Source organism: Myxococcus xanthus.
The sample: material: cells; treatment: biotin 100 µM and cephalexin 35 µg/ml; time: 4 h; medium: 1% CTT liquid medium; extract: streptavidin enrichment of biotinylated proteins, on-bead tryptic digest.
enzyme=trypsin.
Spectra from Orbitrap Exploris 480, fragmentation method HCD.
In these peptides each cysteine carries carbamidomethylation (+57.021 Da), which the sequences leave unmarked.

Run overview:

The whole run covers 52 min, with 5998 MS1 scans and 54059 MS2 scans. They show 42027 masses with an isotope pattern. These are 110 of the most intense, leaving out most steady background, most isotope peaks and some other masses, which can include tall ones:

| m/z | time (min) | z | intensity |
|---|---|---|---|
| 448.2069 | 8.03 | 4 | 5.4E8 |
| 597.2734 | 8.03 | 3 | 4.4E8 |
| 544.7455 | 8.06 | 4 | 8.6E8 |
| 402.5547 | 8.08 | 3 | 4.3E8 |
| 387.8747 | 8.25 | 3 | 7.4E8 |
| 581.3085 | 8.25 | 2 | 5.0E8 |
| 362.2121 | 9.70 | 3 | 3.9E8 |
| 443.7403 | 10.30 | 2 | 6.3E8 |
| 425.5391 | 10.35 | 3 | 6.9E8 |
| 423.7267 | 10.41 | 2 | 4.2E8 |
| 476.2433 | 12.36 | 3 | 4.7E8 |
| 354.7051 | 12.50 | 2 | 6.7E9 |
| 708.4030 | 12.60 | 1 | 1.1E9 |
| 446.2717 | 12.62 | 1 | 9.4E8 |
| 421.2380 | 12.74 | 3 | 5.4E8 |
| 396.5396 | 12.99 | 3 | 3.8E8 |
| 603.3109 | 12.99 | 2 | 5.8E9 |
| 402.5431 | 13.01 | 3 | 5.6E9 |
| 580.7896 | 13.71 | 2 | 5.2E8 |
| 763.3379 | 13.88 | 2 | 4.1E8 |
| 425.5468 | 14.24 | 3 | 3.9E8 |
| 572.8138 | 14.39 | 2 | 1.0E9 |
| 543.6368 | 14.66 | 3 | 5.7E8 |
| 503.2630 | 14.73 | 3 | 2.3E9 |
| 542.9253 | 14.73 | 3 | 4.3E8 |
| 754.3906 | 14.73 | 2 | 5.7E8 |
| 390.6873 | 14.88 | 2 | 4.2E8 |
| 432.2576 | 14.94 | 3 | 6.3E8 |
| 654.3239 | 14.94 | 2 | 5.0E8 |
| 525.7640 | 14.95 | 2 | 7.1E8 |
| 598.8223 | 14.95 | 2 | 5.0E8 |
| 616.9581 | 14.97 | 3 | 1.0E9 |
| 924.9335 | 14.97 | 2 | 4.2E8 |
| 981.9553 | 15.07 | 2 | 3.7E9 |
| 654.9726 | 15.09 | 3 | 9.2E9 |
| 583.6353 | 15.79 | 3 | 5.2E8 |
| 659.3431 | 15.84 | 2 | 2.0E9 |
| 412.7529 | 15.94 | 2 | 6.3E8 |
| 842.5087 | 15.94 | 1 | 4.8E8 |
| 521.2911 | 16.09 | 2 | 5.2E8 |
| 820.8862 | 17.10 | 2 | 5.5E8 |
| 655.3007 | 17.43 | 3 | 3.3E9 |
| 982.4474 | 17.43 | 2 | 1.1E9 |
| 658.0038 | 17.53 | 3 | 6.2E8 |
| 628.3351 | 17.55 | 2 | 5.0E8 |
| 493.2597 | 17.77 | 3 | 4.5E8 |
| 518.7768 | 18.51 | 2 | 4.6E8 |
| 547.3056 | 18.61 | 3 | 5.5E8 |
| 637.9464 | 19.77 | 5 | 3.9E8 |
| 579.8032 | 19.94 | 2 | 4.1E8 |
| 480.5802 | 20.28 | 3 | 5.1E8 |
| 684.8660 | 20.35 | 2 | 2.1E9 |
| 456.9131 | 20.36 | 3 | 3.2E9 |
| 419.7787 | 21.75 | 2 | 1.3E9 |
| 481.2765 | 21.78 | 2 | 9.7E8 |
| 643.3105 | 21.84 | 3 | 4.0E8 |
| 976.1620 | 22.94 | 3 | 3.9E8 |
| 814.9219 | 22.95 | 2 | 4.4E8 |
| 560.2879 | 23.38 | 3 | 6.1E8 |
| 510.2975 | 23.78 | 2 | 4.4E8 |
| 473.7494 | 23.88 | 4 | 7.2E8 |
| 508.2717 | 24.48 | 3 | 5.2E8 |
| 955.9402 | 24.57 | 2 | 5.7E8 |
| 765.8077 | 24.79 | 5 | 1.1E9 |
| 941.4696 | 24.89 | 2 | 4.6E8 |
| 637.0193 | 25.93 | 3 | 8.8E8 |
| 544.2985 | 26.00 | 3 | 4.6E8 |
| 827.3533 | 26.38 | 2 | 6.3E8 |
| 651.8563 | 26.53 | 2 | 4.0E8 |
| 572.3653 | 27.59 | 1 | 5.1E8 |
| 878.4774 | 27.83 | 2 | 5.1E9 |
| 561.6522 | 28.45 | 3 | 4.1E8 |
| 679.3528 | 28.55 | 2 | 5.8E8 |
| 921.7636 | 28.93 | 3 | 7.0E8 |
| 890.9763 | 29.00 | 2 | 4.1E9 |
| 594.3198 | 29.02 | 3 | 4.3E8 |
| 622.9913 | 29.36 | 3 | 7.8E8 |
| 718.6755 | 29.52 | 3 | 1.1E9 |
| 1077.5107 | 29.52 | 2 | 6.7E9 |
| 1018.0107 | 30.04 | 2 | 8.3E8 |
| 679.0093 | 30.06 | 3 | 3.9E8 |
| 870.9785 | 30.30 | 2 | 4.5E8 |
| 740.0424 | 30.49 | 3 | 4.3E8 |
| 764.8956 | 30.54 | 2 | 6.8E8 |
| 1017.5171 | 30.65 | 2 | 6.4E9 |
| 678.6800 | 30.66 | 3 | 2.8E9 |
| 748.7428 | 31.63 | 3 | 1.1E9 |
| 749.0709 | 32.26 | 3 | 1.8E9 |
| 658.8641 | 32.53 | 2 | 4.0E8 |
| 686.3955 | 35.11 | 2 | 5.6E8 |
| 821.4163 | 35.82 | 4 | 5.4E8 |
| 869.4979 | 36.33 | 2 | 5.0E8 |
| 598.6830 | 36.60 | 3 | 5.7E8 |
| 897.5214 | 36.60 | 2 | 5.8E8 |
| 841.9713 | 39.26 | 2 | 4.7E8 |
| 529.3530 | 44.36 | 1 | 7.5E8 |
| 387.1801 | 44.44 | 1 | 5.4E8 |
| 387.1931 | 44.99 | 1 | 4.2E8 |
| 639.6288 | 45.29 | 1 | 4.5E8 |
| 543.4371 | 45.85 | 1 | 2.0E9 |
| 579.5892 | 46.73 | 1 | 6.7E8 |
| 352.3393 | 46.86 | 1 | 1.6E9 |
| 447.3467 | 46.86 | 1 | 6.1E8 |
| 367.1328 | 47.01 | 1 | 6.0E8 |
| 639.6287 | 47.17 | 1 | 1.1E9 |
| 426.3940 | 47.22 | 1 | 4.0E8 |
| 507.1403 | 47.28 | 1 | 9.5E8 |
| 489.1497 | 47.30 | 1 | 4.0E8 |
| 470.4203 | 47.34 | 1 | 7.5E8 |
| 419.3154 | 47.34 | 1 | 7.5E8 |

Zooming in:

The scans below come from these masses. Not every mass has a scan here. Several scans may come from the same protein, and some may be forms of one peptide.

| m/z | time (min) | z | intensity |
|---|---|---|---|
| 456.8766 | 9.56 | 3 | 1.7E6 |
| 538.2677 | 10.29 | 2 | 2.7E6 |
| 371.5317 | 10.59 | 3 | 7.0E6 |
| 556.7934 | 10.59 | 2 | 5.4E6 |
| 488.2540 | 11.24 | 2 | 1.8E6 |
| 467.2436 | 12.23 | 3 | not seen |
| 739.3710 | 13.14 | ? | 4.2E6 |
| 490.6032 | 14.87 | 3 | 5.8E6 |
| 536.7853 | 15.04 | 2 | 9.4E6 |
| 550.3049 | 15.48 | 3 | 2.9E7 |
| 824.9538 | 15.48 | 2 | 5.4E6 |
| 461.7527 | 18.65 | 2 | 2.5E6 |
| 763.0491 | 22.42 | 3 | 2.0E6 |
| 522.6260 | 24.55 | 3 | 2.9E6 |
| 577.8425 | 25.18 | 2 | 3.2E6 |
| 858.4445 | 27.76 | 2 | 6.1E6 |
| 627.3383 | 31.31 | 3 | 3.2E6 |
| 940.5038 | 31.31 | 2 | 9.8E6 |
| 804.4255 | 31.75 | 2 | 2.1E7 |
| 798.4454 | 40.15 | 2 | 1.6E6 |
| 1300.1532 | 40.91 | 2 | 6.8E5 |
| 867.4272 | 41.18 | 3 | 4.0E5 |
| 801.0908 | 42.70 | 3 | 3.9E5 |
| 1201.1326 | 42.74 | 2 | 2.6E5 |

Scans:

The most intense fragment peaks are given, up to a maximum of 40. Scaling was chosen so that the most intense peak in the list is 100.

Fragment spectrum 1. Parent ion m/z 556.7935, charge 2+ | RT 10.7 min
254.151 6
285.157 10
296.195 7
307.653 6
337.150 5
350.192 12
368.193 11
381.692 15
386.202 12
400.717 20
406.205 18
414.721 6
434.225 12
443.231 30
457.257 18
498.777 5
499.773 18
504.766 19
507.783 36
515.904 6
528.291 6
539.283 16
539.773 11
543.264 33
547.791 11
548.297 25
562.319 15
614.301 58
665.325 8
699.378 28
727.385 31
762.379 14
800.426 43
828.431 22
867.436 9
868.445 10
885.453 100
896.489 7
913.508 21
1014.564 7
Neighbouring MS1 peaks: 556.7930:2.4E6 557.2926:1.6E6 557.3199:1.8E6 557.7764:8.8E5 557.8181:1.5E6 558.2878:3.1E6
What it could be:
#1 NLGTIAHSGSR (confidence 99%)
Source protein: Chaperone protein HtpG (htpG, Q1CZI7)
Ions assigned: y4 (406.21); y5 (543.26); y6 (614.30); y6^2 (307.65); y7 (727.39); y8 (828.43); y8^2 (414.72); y9 (885.45); y9^2 (443.23); y10^2 (499.77); b3 (285.16); b4 (386.20); y9-H2O (867.44); y9-H2O^2 (434.23); b4-H2O (368.19); precursor-H2O^2 (547.79); y9-H2O iso1 (868.45)
Further peaks fit a co-eluting peptide: VTITHSSGLAK (2+, m/z 557.32): y6 (562.32); y7 (699.38); y8 (800.43); b9 (896.49); y9 (913.51); y10 (1014.56)

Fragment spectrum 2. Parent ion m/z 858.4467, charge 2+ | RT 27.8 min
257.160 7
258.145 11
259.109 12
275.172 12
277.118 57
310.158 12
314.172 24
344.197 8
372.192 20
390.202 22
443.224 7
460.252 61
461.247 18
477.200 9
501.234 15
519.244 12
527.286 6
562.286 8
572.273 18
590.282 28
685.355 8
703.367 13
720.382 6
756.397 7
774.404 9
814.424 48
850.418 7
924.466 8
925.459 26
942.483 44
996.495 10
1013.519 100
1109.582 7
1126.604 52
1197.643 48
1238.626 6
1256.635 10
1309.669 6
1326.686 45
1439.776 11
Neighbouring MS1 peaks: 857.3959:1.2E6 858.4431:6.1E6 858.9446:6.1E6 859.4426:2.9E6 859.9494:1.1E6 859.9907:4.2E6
What it could be:
#1 EFIEALAQK(+226.08)GQQK (confidence 90%)
Source protein: Chaperone protein HtpG (htpG, Q1CZI7)
Ions assigned: y2 (275.17); y4 (460.25); y5 (814.42); y6 (942.48); y7 (1013.52); y8 (1126.60); y9 (1197.64); y10 (1326.69); y11 (1439.78); y11^2 (720.38); b2 (277.12); b3 (390.20); b4 (519.24); b5 (590.28); b6 (703.37); b7 (774.40); b9 (1256.64); y2-H2O (257.16); y2-NH3 (258.15); y4-NH3 (443.22); y6-NH3 (925.46); y7-NH3 (996.50); y8-NH3 (1109.58); y10-NH3 (1309.67); b2-H2O (259.11); b3-H2O (372.19); b4-H2O (501.23); b5-H2O (572.27); b6-H2O (685.36); b7-H2O (756.40); b9-H2O (1238.63); a5 (562.29); int(IEA) (314.17)

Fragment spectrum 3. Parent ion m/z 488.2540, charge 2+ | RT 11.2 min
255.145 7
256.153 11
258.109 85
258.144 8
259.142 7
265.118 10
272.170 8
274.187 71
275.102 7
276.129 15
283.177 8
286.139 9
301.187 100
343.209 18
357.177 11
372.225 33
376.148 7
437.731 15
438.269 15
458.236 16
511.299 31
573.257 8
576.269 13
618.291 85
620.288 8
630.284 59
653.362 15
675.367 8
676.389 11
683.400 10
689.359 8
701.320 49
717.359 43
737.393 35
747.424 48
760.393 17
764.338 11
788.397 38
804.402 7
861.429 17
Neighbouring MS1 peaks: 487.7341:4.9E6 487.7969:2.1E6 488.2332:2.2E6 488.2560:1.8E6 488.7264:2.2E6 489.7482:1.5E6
What it could be: unidentified

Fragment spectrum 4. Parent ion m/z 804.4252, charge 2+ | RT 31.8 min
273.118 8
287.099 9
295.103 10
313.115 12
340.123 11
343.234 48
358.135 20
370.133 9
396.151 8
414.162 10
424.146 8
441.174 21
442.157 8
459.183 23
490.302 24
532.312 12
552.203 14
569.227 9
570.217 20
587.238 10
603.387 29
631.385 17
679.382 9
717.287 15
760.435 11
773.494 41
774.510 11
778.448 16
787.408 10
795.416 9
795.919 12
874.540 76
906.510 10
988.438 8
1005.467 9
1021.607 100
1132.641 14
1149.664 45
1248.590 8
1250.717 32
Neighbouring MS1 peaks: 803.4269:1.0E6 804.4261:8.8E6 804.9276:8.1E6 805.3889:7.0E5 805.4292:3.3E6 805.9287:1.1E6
What it could be:
#1 ADGNTQFTGLLFVPK (confidence 99%)
Source protein: Chaperone protein HtpG (htpG, Q1CZI7)
Ions assigned: y3 (343.23); y4 (490.30); y5 (603.39); y7 (773.49); y8 (874.54); y9 (1021.61); y10 (1149.66); y11 (1250.72); b4 (358.14); b5 (459.18); b6 (587.24); b10 (1005.47); y10-NH3 (1132.64); b4-H2O (340.12); b5-H2O (441.17); b5-NH3 (442.16); b6-H2O (569.23); b6-NH3 (570.22); b7-NH3 (717.29); b10-NH3 (988.44); b12-NH3 (1248.59); precursor-H2O^2 (795.42); precursor-NH3^2 (795.92); int(GNT) (273.12); int(DGN) (287.10)

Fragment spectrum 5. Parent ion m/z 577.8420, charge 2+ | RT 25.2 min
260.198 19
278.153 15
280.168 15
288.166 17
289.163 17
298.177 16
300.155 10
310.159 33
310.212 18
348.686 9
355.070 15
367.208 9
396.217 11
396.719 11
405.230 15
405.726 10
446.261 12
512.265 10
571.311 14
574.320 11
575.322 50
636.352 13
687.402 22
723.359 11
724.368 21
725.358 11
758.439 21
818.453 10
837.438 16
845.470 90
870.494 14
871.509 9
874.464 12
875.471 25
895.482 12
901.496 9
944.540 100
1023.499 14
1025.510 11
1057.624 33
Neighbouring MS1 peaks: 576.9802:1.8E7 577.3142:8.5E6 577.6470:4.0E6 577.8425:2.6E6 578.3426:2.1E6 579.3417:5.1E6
What it could be:
#1 PLVSALQADLK (confidence 99%)
Source protein: Chaperone protein HtpG (htpG, Q1CZI7)
Ions assigned: y2 (260.20); y4 (446.26); y5 (574.32); y6 (687.40); y7 (758.44); y8 (845.47); y9 (944.54); y10 (1057.62); b3 (310.21); b9 (895.48); int(ADL) (300.16)

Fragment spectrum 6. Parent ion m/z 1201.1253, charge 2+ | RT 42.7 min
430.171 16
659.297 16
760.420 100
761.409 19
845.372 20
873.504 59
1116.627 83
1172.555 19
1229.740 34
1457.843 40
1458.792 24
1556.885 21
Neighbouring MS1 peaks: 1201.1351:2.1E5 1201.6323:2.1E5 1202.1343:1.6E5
What it could be:
#1 DVSTQQWVDLLGSVLPTQSVTK (confidence 90%)
Source protein: Uncharacterized protein (Q8VQY6)
Ions assigned: y7 (760.42); y8 (873.50); y11 (1116.63); y15 (1556.89); b6 (659.30); b7 (845.37); b10 (1172.56)

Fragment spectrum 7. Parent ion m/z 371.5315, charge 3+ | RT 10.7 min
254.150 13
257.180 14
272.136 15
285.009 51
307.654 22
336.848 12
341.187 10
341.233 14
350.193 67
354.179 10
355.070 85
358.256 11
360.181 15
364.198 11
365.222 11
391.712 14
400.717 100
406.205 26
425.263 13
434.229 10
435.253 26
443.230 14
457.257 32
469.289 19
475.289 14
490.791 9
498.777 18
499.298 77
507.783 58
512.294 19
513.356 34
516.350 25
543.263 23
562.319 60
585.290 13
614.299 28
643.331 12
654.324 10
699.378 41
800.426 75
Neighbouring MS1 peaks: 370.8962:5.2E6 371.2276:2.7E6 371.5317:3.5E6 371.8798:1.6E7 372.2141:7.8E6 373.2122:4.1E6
The same neutral mass as scan 1, in a different charge state and at about the same time. Shared peaks include that scan's y4, y5, y6, y6^2 and y9^2.
What it could be:
#1 NLGTIAHSGSR (confidence 90%)
Source protein: Chaperone protein HtpG (htpG, Q1CZI7)
Ions assigned: y4 (406.21); y5 (543.26); y5^2 (272.14); y6 (614.30); y6^2 (307.65); y7^2 (364.20); y9^2 (443.23); y9-H2O^2 (434.23)
Further peaks fit a co-eluting peptide: VTITHSSGLAK (3+, m/z 371.88): y5 (475.29); y6 (562.32); y7 (699.38); y8 (800.43)

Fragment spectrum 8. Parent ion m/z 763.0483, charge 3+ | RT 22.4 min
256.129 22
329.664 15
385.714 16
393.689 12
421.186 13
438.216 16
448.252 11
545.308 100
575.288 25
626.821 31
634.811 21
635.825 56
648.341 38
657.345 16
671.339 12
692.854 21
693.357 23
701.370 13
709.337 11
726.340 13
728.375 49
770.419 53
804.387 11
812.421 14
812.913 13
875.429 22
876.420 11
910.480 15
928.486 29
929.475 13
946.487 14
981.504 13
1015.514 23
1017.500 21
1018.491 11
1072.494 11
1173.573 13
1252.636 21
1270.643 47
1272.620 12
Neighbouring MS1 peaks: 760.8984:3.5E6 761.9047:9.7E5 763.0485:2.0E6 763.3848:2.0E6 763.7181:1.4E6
What it could be:
#1 AAPASTFATQAPGTSGTPQPPFGK (confidence 90%)
Source protein: Uncharacterized protein (Q8VQY6)
Ions assigned: y4 (448.25); y5 (545.31); y7 (770.42); y7^2 (385.71); y9 (928.49); y10 (1015.51); y13 (1270.64); y13^2 (635.83); y14^2 (671.34); b11 (1017.50); b14 (1272.62); y9-H2O (910.48); y13-H2O (1252.64); y13-H2O^2 (626.82); int(PAS) (256.13)

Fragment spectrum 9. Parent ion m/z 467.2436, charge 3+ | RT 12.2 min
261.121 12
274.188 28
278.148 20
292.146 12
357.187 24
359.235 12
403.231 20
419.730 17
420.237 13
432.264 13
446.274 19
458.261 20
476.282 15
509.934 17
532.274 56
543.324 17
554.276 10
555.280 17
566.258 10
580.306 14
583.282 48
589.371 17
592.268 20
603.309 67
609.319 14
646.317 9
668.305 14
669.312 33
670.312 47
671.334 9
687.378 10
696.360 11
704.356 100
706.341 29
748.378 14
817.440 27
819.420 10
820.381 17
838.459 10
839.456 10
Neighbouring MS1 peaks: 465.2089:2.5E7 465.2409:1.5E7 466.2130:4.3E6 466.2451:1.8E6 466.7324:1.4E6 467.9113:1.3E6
What it could be:
#1 NKNPEITAEEVR (confidence 99%)
Source protein: Uncharacterized protein (Q8VQY6)
Ions assigned: y2 (274.19); y3 (403.23); y4 (532.27); y5 (603.31); y6 (704.36); y7 (817.44); b3 (357.19); b5 (583.28); b5^2 (292.15); b6 (696.36); b5-NH3 (566.26)

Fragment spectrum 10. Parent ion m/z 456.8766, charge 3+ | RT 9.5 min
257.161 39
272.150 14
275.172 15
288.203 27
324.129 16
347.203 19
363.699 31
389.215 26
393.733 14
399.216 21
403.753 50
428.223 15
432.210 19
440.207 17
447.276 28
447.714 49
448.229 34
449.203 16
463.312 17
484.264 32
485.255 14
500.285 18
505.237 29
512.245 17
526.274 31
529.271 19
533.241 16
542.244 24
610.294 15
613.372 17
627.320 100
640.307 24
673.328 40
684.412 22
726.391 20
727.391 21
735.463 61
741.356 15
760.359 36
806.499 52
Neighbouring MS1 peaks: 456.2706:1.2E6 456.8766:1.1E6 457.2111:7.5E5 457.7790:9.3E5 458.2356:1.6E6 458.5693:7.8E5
What it could be:
#1 DGLDAHSPANTDR (confidence 90%)
Source protein: Uncharacterized protein (Q8VQY6)
Ions assigned: y4 (505.24); y6 (673.33); y7 (760.36); y10^2 (542.24); y8-H2O^2 (440.21); y10-H2O^2 (533.24)
Further peaks fit a co-eluting peptide: ARAETVTGASYSR (3+, m/z 456.90): b4 (428.22); y4 (512.25); b5 (529.27); y6 (640.31); y7 (741.36)

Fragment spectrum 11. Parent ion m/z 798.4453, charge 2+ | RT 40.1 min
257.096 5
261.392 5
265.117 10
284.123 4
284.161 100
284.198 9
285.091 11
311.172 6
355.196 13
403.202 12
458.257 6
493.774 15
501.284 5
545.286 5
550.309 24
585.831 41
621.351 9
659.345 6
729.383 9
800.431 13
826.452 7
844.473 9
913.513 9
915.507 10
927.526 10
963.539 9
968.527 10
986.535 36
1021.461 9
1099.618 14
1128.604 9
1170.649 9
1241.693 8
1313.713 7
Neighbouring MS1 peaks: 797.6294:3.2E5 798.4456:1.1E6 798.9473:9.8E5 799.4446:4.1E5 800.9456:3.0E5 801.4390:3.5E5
What it could be:
#1 MTGLLTQVAALAAAPAP (confidence 99%)
Source protein: Chaperone protein HtpG (htpG, Q1CZI7)
Ions assigned: y3 (284.16); y4 (355.20); b4 (403.20); b8 (844.47); b9 (915.51); b10 (986.54); b11 (1099.62); b12 (1170.65); b13 (1241.69); b8-H2O (826.45); b10-H2O (968.53); int(GLL) (284.20); int(AAAP) (311.17)

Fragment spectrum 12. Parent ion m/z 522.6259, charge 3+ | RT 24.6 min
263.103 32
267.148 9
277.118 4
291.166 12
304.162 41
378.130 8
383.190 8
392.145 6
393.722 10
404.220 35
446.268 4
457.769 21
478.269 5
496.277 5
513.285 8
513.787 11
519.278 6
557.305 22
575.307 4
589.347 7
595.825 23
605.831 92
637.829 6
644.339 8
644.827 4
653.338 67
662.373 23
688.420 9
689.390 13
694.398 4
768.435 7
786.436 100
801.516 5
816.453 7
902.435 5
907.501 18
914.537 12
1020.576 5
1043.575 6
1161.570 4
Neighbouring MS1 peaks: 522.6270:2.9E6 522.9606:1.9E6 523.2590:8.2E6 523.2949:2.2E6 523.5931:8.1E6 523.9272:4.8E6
What it could be:
#1 EILPSALGPLRDER (confidence 90%)
Source protein: Uncharacterized protein (Q8VQY6)
Ions assigned: y2 (304.16); y8^2 (478.27); y9^2 (513.79); y10^2 (557.31); y11^2 (605.83); y11^3 (404.22); y12^2 (662.37)
Further peaks fit a co-eluting peptide: DFDFEKPGLDISGK (3+, m/z 523.26): b2 (263.10); y3 (291.17); b3 (378.13); y5 (519.28); y8 (786.44); y9 (914.54); y10 (1043.58)

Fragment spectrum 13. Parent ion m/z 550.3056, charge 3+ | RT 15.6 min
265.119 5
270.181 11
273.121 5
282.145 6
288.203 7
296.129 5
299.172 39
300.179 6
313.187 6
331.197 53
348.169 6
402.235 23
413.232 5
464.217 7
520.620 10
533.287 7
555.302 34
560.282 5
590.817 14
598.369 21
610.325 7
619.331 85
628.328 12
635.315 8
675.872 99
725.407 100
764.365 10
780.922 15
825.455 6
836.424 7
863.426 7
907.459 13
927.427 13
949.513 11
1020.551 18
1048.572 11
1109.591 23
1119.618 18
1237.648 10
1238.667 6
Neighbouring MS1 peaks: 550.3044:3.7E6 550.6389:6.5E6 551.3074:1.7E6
What it could be:
#1 AQVLGAPERVPEAPSK (confidence 99%)
Source protein: Uncharacterized protein (HNV28_04760, A0A7Y4IE85)
Ions assigned: y3 (331.20); y4 (402.24); y6 (628.33); y10 (1109.59); y10^2 (555.30); y11^2 (590.82); y12 (1237.65); y12^2 (619.33); y13^2 (675.87); y14^2 (725.41); b3 (299.17); y3-H2O (313.19); y6-H2O (610.33); y15-NH3^2 (780.92); b3-NH3 (282.15); int(VLG) (270.18)

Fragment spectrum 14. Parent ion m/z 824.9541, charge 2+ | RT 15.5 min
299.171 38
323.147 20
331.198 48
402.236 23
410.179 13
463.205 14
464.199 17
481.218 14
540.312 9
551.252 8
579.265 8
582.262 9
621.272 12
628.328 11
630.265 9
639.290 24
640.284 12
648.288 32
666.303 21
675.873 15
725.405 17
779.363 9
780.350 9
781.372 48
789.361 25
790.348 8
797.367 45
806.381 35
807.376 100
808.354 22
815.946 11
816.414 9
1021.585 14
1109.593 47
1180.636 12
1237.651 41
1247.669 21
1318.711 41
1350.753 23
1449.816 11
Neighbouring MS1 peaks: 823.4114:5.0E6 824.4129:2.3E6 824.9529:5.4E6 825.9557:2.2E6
Same neutral mass as scan 13, at another charge and at about the same time. The peaks in common include scan 13's b3, y3, y4, y6, y10, y12, y13^2 and y14^2.
What it could be:
#1 AQVLGAPERVPEAPSK (confidence 99%)
Source protein: Uncharacterized protein (HNV28_04760, A0A7Y4IE85)
Ions assigned: y3 (331.20); y4 (402.24); y6 (628.33); y10 (1109.59); y11 (1180.64); y12 (1237.65); y13 (1350.75); y13^2 (675.87); y14 (1449.82); y14^2 (725.41); b3 (299.17); b6 (540.31); b10 (1021.59); b12 (1247.67); b13 (1318.71); precursor-H2O^2 (815.95)

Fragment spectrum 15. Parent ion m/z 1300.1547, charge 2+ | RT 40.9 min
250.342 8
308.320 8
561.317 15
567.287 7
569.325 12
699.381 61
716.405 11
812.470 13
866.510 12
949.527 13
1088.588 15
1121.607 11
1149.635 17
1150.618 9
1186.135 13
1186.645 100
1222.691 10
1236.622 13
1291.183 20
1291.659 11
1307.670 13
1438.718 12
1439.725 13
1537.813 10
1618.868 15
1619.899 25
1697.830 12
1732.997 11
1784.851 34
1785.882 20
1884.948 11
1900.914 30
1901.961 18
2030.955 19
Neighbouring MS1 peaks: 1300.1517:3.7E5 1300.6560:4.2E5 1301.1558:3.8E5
What it could be:
#1 ALAELAFVSCVMADTAHLPAEQVR (confidence 90%)
Source protein: Uncharacterized protein (HNV28_04760, A0A7Y4IE85)
Ions assigned: y6 (699.38); y7 (812.47); y8 (949.53); y10 (1121.61); y11 (1236.62); y12 (1307.67); y13 (1438.72); y15 (1697.83); y16 (1784.85); y18 (2030.96); b6 (569.33); b7 (716.41); b18 (1900.91); precursor-NH3^2 (1291.66); y13 iso1 (1439.73)

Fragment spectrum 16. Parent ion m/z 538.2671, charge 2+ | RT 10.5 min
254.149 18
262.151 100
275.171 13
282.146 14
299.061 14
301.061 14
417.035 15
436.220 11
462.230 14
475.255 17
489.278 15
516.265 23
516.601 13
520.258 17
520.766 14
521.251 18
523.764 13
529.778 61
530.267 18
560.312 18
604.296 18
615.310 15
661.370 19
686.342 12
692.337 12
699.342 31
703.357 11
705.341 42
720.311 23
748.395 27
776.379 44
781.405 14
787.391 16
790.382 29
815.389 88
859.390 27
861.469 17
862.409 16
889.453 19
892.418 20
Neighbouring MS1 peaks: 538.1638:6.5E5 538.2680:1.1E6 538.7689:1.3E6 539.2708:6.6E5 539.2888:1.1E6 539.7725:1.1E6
What it could be:
#1 EGLATEAEQK (confidence 99%)
Source protein: Chaperone protein HtpG (htpG, Q1CZI7)
Ions assigned: y2 (275.17); y4 (475.26); y5 (604.30); y6 (705.34); y7 (776.38); y8 (889.45); b3-H2O (282.15)

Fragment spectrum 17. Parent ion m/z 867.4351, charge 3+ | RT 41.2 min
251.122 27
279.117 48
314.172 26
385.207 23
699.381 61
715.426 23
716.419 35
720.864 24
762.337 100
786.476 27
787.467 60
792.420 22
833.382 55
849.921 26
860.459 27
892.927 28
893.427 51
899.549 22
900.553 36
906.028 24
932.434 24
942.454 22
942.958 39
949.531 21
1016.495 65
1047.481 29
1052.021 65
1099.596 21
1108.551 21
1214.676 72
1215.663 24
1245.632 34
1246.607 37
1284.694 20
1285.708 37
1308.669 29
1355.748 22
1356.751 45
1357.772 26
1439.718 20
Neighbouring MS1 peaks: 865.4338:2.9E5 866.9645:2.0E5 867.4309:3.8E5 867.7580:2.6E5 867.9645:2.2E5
What it could be: none found

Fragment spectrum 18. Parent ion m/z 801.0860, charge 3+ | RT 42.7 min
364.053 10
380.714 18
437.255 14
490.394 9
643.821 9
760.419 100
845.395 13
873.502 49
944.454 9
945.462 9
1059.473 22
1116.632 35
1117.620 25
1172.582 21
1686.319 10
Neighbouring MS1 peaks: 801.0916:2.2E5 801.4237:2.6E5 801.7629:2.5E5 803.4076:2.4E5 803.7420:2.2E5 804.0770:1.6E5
Same neutral mass as scan 6, at another charge and at about the same time. The peaks in common include that scan's y7, y8 and y11.
What it could be:
#1 DVSTQQWVDLLGSVLPTQSVTK (confidence 90%)
Source protein: Uncharacterized protein (Q8VQY6)
Ions assigned: y7 (760.42); y7^2 (380.71); y8 (873.50); y8^2 (437.26); y11 (1116.63); b8 (944.45); b9 (1059.47); b8 iso1 (945.46)

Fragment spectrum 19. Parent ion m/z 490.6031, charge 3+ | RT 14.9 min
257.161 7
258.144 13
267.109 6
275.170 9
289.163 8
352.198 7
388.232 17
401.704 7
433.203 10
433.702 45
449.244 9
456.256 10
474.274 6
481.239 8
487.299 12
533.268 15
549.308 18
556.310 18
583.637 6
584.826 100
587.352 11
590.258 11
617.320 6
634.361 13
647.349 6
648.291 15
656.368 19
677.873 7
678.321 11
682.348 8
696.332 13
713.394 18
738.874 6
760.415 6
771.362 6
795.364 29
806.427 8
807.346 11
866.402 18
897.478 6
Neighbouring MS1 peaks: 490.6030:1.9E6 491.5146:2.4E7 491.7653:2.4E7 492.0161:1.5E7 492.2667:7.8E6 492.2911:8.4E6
What it could be:
#1 GTSITLHLKEDQK (confidence 99%)
Source protein: Chaperone protein HtpG (htpG, Q1CZI7)
Ions assigned: y2 (275.17); y6 (760.42); y7 (897.48); y7^2 (449.24); y9^2 (556.31); y11^2 (656.37); y2-H2O (257.16); y2-NH3 (258.14)
Further peaks fit a co-eluting peptide: LTHEQSVAIRDPEVVNR (4+, m/z 491.52): y2 (289.16); b3 (352.20); y3 (388.23); b4 (481.24); y4 (487.30); b6 (696.33); y6 (713.39)

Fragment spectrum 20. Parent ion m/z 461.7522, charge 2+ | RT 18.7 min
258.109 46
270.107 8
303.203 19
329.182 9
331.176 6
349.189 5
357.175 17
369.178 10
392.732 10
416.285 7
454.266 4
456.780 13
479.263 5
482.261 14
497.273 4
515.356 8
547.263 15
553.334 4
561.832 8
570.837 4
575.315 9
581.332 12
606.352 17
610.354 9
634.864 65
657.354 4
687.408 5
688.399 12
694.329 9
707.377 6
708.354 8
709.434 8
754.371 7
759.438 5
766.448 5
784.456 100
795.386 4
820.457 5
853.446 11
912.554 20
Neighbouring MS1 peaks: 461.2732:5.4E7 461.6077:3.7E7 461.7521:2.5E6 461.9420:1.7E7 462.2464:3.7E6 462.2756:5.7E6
What it could be:
#1 YAITDAIR (confidence 90%)
Source protein: Uncharacterized protein (Q8VQY6)
Ions assigned: y5 (575.32); y6 (688.40); y7 (759.44)
Further peaks fit a co-eluting peptide: IGAEVKPGDVLVGK (3+, m/z 461.27): y3 (303.20); y4 (416.29); y5 (515.36); y7 (687.41); y8 (784.46); y9 (912.55)

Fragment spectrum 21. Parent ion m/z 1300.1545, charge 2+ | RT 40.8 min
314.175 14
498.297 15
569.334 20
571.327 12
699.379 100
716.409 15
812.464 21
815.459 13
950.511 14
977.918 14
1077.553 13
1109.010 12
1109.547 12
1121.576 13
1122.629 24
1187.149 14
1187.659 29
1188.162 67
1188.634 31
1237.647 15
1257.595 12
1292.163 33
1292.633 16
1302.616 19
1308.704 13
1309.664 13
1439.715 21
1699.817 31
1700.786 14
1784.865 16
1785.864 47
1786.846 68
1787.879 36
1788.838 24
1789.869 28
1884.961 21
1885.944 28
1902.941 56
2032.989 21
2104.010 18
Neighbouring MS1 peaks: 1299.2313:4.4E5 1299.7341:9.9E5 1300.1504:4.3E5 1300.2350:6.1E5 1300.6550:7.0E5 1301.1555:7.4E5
The same precursor as scan 15 and at about the same time. Shared peaks include scan 15's b6, b7, y6, y7 and y16.
What it could be:
#1 ALAELAFVSCVMADTAHLPAEQVR (confidence 90%)
Source protein: Uncharacterized protein (HNV28_04760, A0A7Y4IE85)
Ions assigned: y6 (699.38); y7 (812.46); y16 (1784.87); b5 (498.30); b6 (569.33); b7 (716.41); b8 (815.46); b12 (1292.63); b17 (1787.88); int(LAE) (314.18)

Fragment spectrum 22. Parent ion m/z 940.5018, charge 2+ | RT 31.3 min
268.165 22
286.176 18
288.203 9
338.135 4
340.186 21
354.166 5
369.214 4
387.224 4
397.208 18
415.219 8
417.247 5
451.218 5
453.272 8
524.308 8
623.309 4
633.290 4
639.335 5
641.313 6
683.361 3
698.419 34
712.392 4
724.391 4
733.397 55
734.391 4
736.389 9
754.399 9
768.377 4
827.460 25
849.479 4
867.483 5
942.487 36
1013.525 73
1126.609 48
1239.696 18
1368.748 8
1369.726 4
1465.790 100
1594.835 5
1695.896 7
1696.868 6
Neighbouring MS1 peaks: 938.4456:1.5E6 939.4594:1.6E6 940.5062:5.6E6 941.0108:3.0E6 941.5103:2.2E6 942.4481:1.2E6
What it could be:
#1 AITEPELLADEPALELR (confidence 99%)
Source protein: Chaperone protein HtpG (htpG, Q1CZI7)
Ions assigned: y2 (288.20); y3 (417.25); y6 (698.42); y7 (827.46); y8 (942.49); y9 (1013.53); y10 (1126.61); y11 (1239.70); y12 (1368.75); y13 (1465.79); y13^2 (733.40); y14 (1594.84); b3 (286.18); b4 (415.22); b6 (641.31); b7 (754.40); b8 (867.48); y13-H2O^2 (724.39); b3-H2O (268.17); b4-H2O (397.21); b6-H2O (623.31); b7-H2O (736.39); b8-H2O (849.48); a4 (387.22); int(PEL) (340.19); int(PELL) (453.27); int(PELLA) (524.31); int(PELLAD) (639.34)

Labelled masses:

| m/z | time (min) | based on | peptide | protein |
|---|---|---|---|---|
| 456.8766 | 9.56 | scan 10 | DGLDAHSPANTDR | Uncharacterized protein (Q8VQY6) |
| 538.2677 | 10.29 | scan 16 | EGLATEAEQK | htpG |
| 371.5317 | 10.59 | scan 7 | NLGTIAHSGSR | htpG |
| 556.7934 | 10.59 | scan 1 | NLGTIAHSGSR | htpG |
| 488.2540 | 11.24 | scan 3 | unknown | - |
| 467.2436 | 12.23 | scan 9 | NKNPEITAEEVR | Uncharacterized protein (Q8VQY6) |
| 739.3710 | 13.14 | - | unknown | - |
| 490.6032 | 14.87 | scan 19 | GTSITLHLKEDQK | htpG |
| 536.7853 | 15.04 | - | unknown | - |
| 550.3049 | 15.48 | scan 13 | AQVLGAPERVPEAPSK | Uncharacterized protein (A0A7Y4IE85) |
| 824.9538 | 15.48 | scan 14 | AQVLGAPERVPEAPSK | Uncharacterized protein (A0A7Y4IE85) |
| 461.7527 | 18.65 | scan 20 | YAITDAIR | Uncharacterized protein (Q8VQY6) |
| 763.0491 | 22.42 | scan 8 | AAPASTFATQAPGTSGTPQPPFGK | Uncharacterized protein (Q8VQY6) |
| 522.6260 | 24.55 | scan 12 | EILPSALGPLRDER | Uncharacterized protein (Q8VQY6) |
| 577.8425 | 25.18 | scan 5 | PLVSALQADLK | htpG |
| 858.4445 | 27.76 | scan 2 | EFIEALAQK(+226.08)GQQK | htpG |
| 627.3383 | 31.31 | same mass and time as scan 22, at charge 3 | AITEPELLADEPALELR | htpG |
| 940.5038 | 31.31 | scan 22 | AITEPELLADEPALELR | htpG |
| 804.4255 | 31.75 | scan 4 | ADGNTQFTGLLFVPK | htpG |
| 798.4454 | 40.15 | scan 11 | MTGLLTQVAALAAAPAP | htpG |
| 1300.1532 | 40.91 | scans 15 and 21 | ALAELAFVSCVMADTAHLPAEQVR | Uncharacterized protein (A0A7Y4IE85) |
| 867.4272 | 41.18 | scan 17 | unknown | - |
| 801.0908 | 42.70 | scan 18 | DVSTQQWVDLLGSVLPTQSVTK | Uncharacterized protein (Q8VQY6) |
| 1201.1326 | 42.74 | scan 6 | DVSTQQWVDLLGSVLPTQSVTK | Uncharacterized protein (Q8VQY6) |

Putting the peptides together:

- Scans 1, 2, 4, 5, 7, 11, 16, 19 and 22: 8 peptides of Chaperone protein HtpG (htpG, Q1CZI7). These scans cover residues 55-71, 98-121, 178-190, 277-291, 392-401, 484-494 and 628-644 of its 654 residues.
- Scans 6, 8, 9, 10, 12, 18 and 20: 6 peptides of Uncharacterized protein (Q8VQY6). These scans cover residues 25-84, 120-131, 143-155 and 276-283 of its 509 residues.
- Scans 13, 14, 15 and 21: 2 peptides of Uncharacterized protein (HNV28_04760, A0A7Y4IE85). These scans cover residues 45-84 of its 95 residues.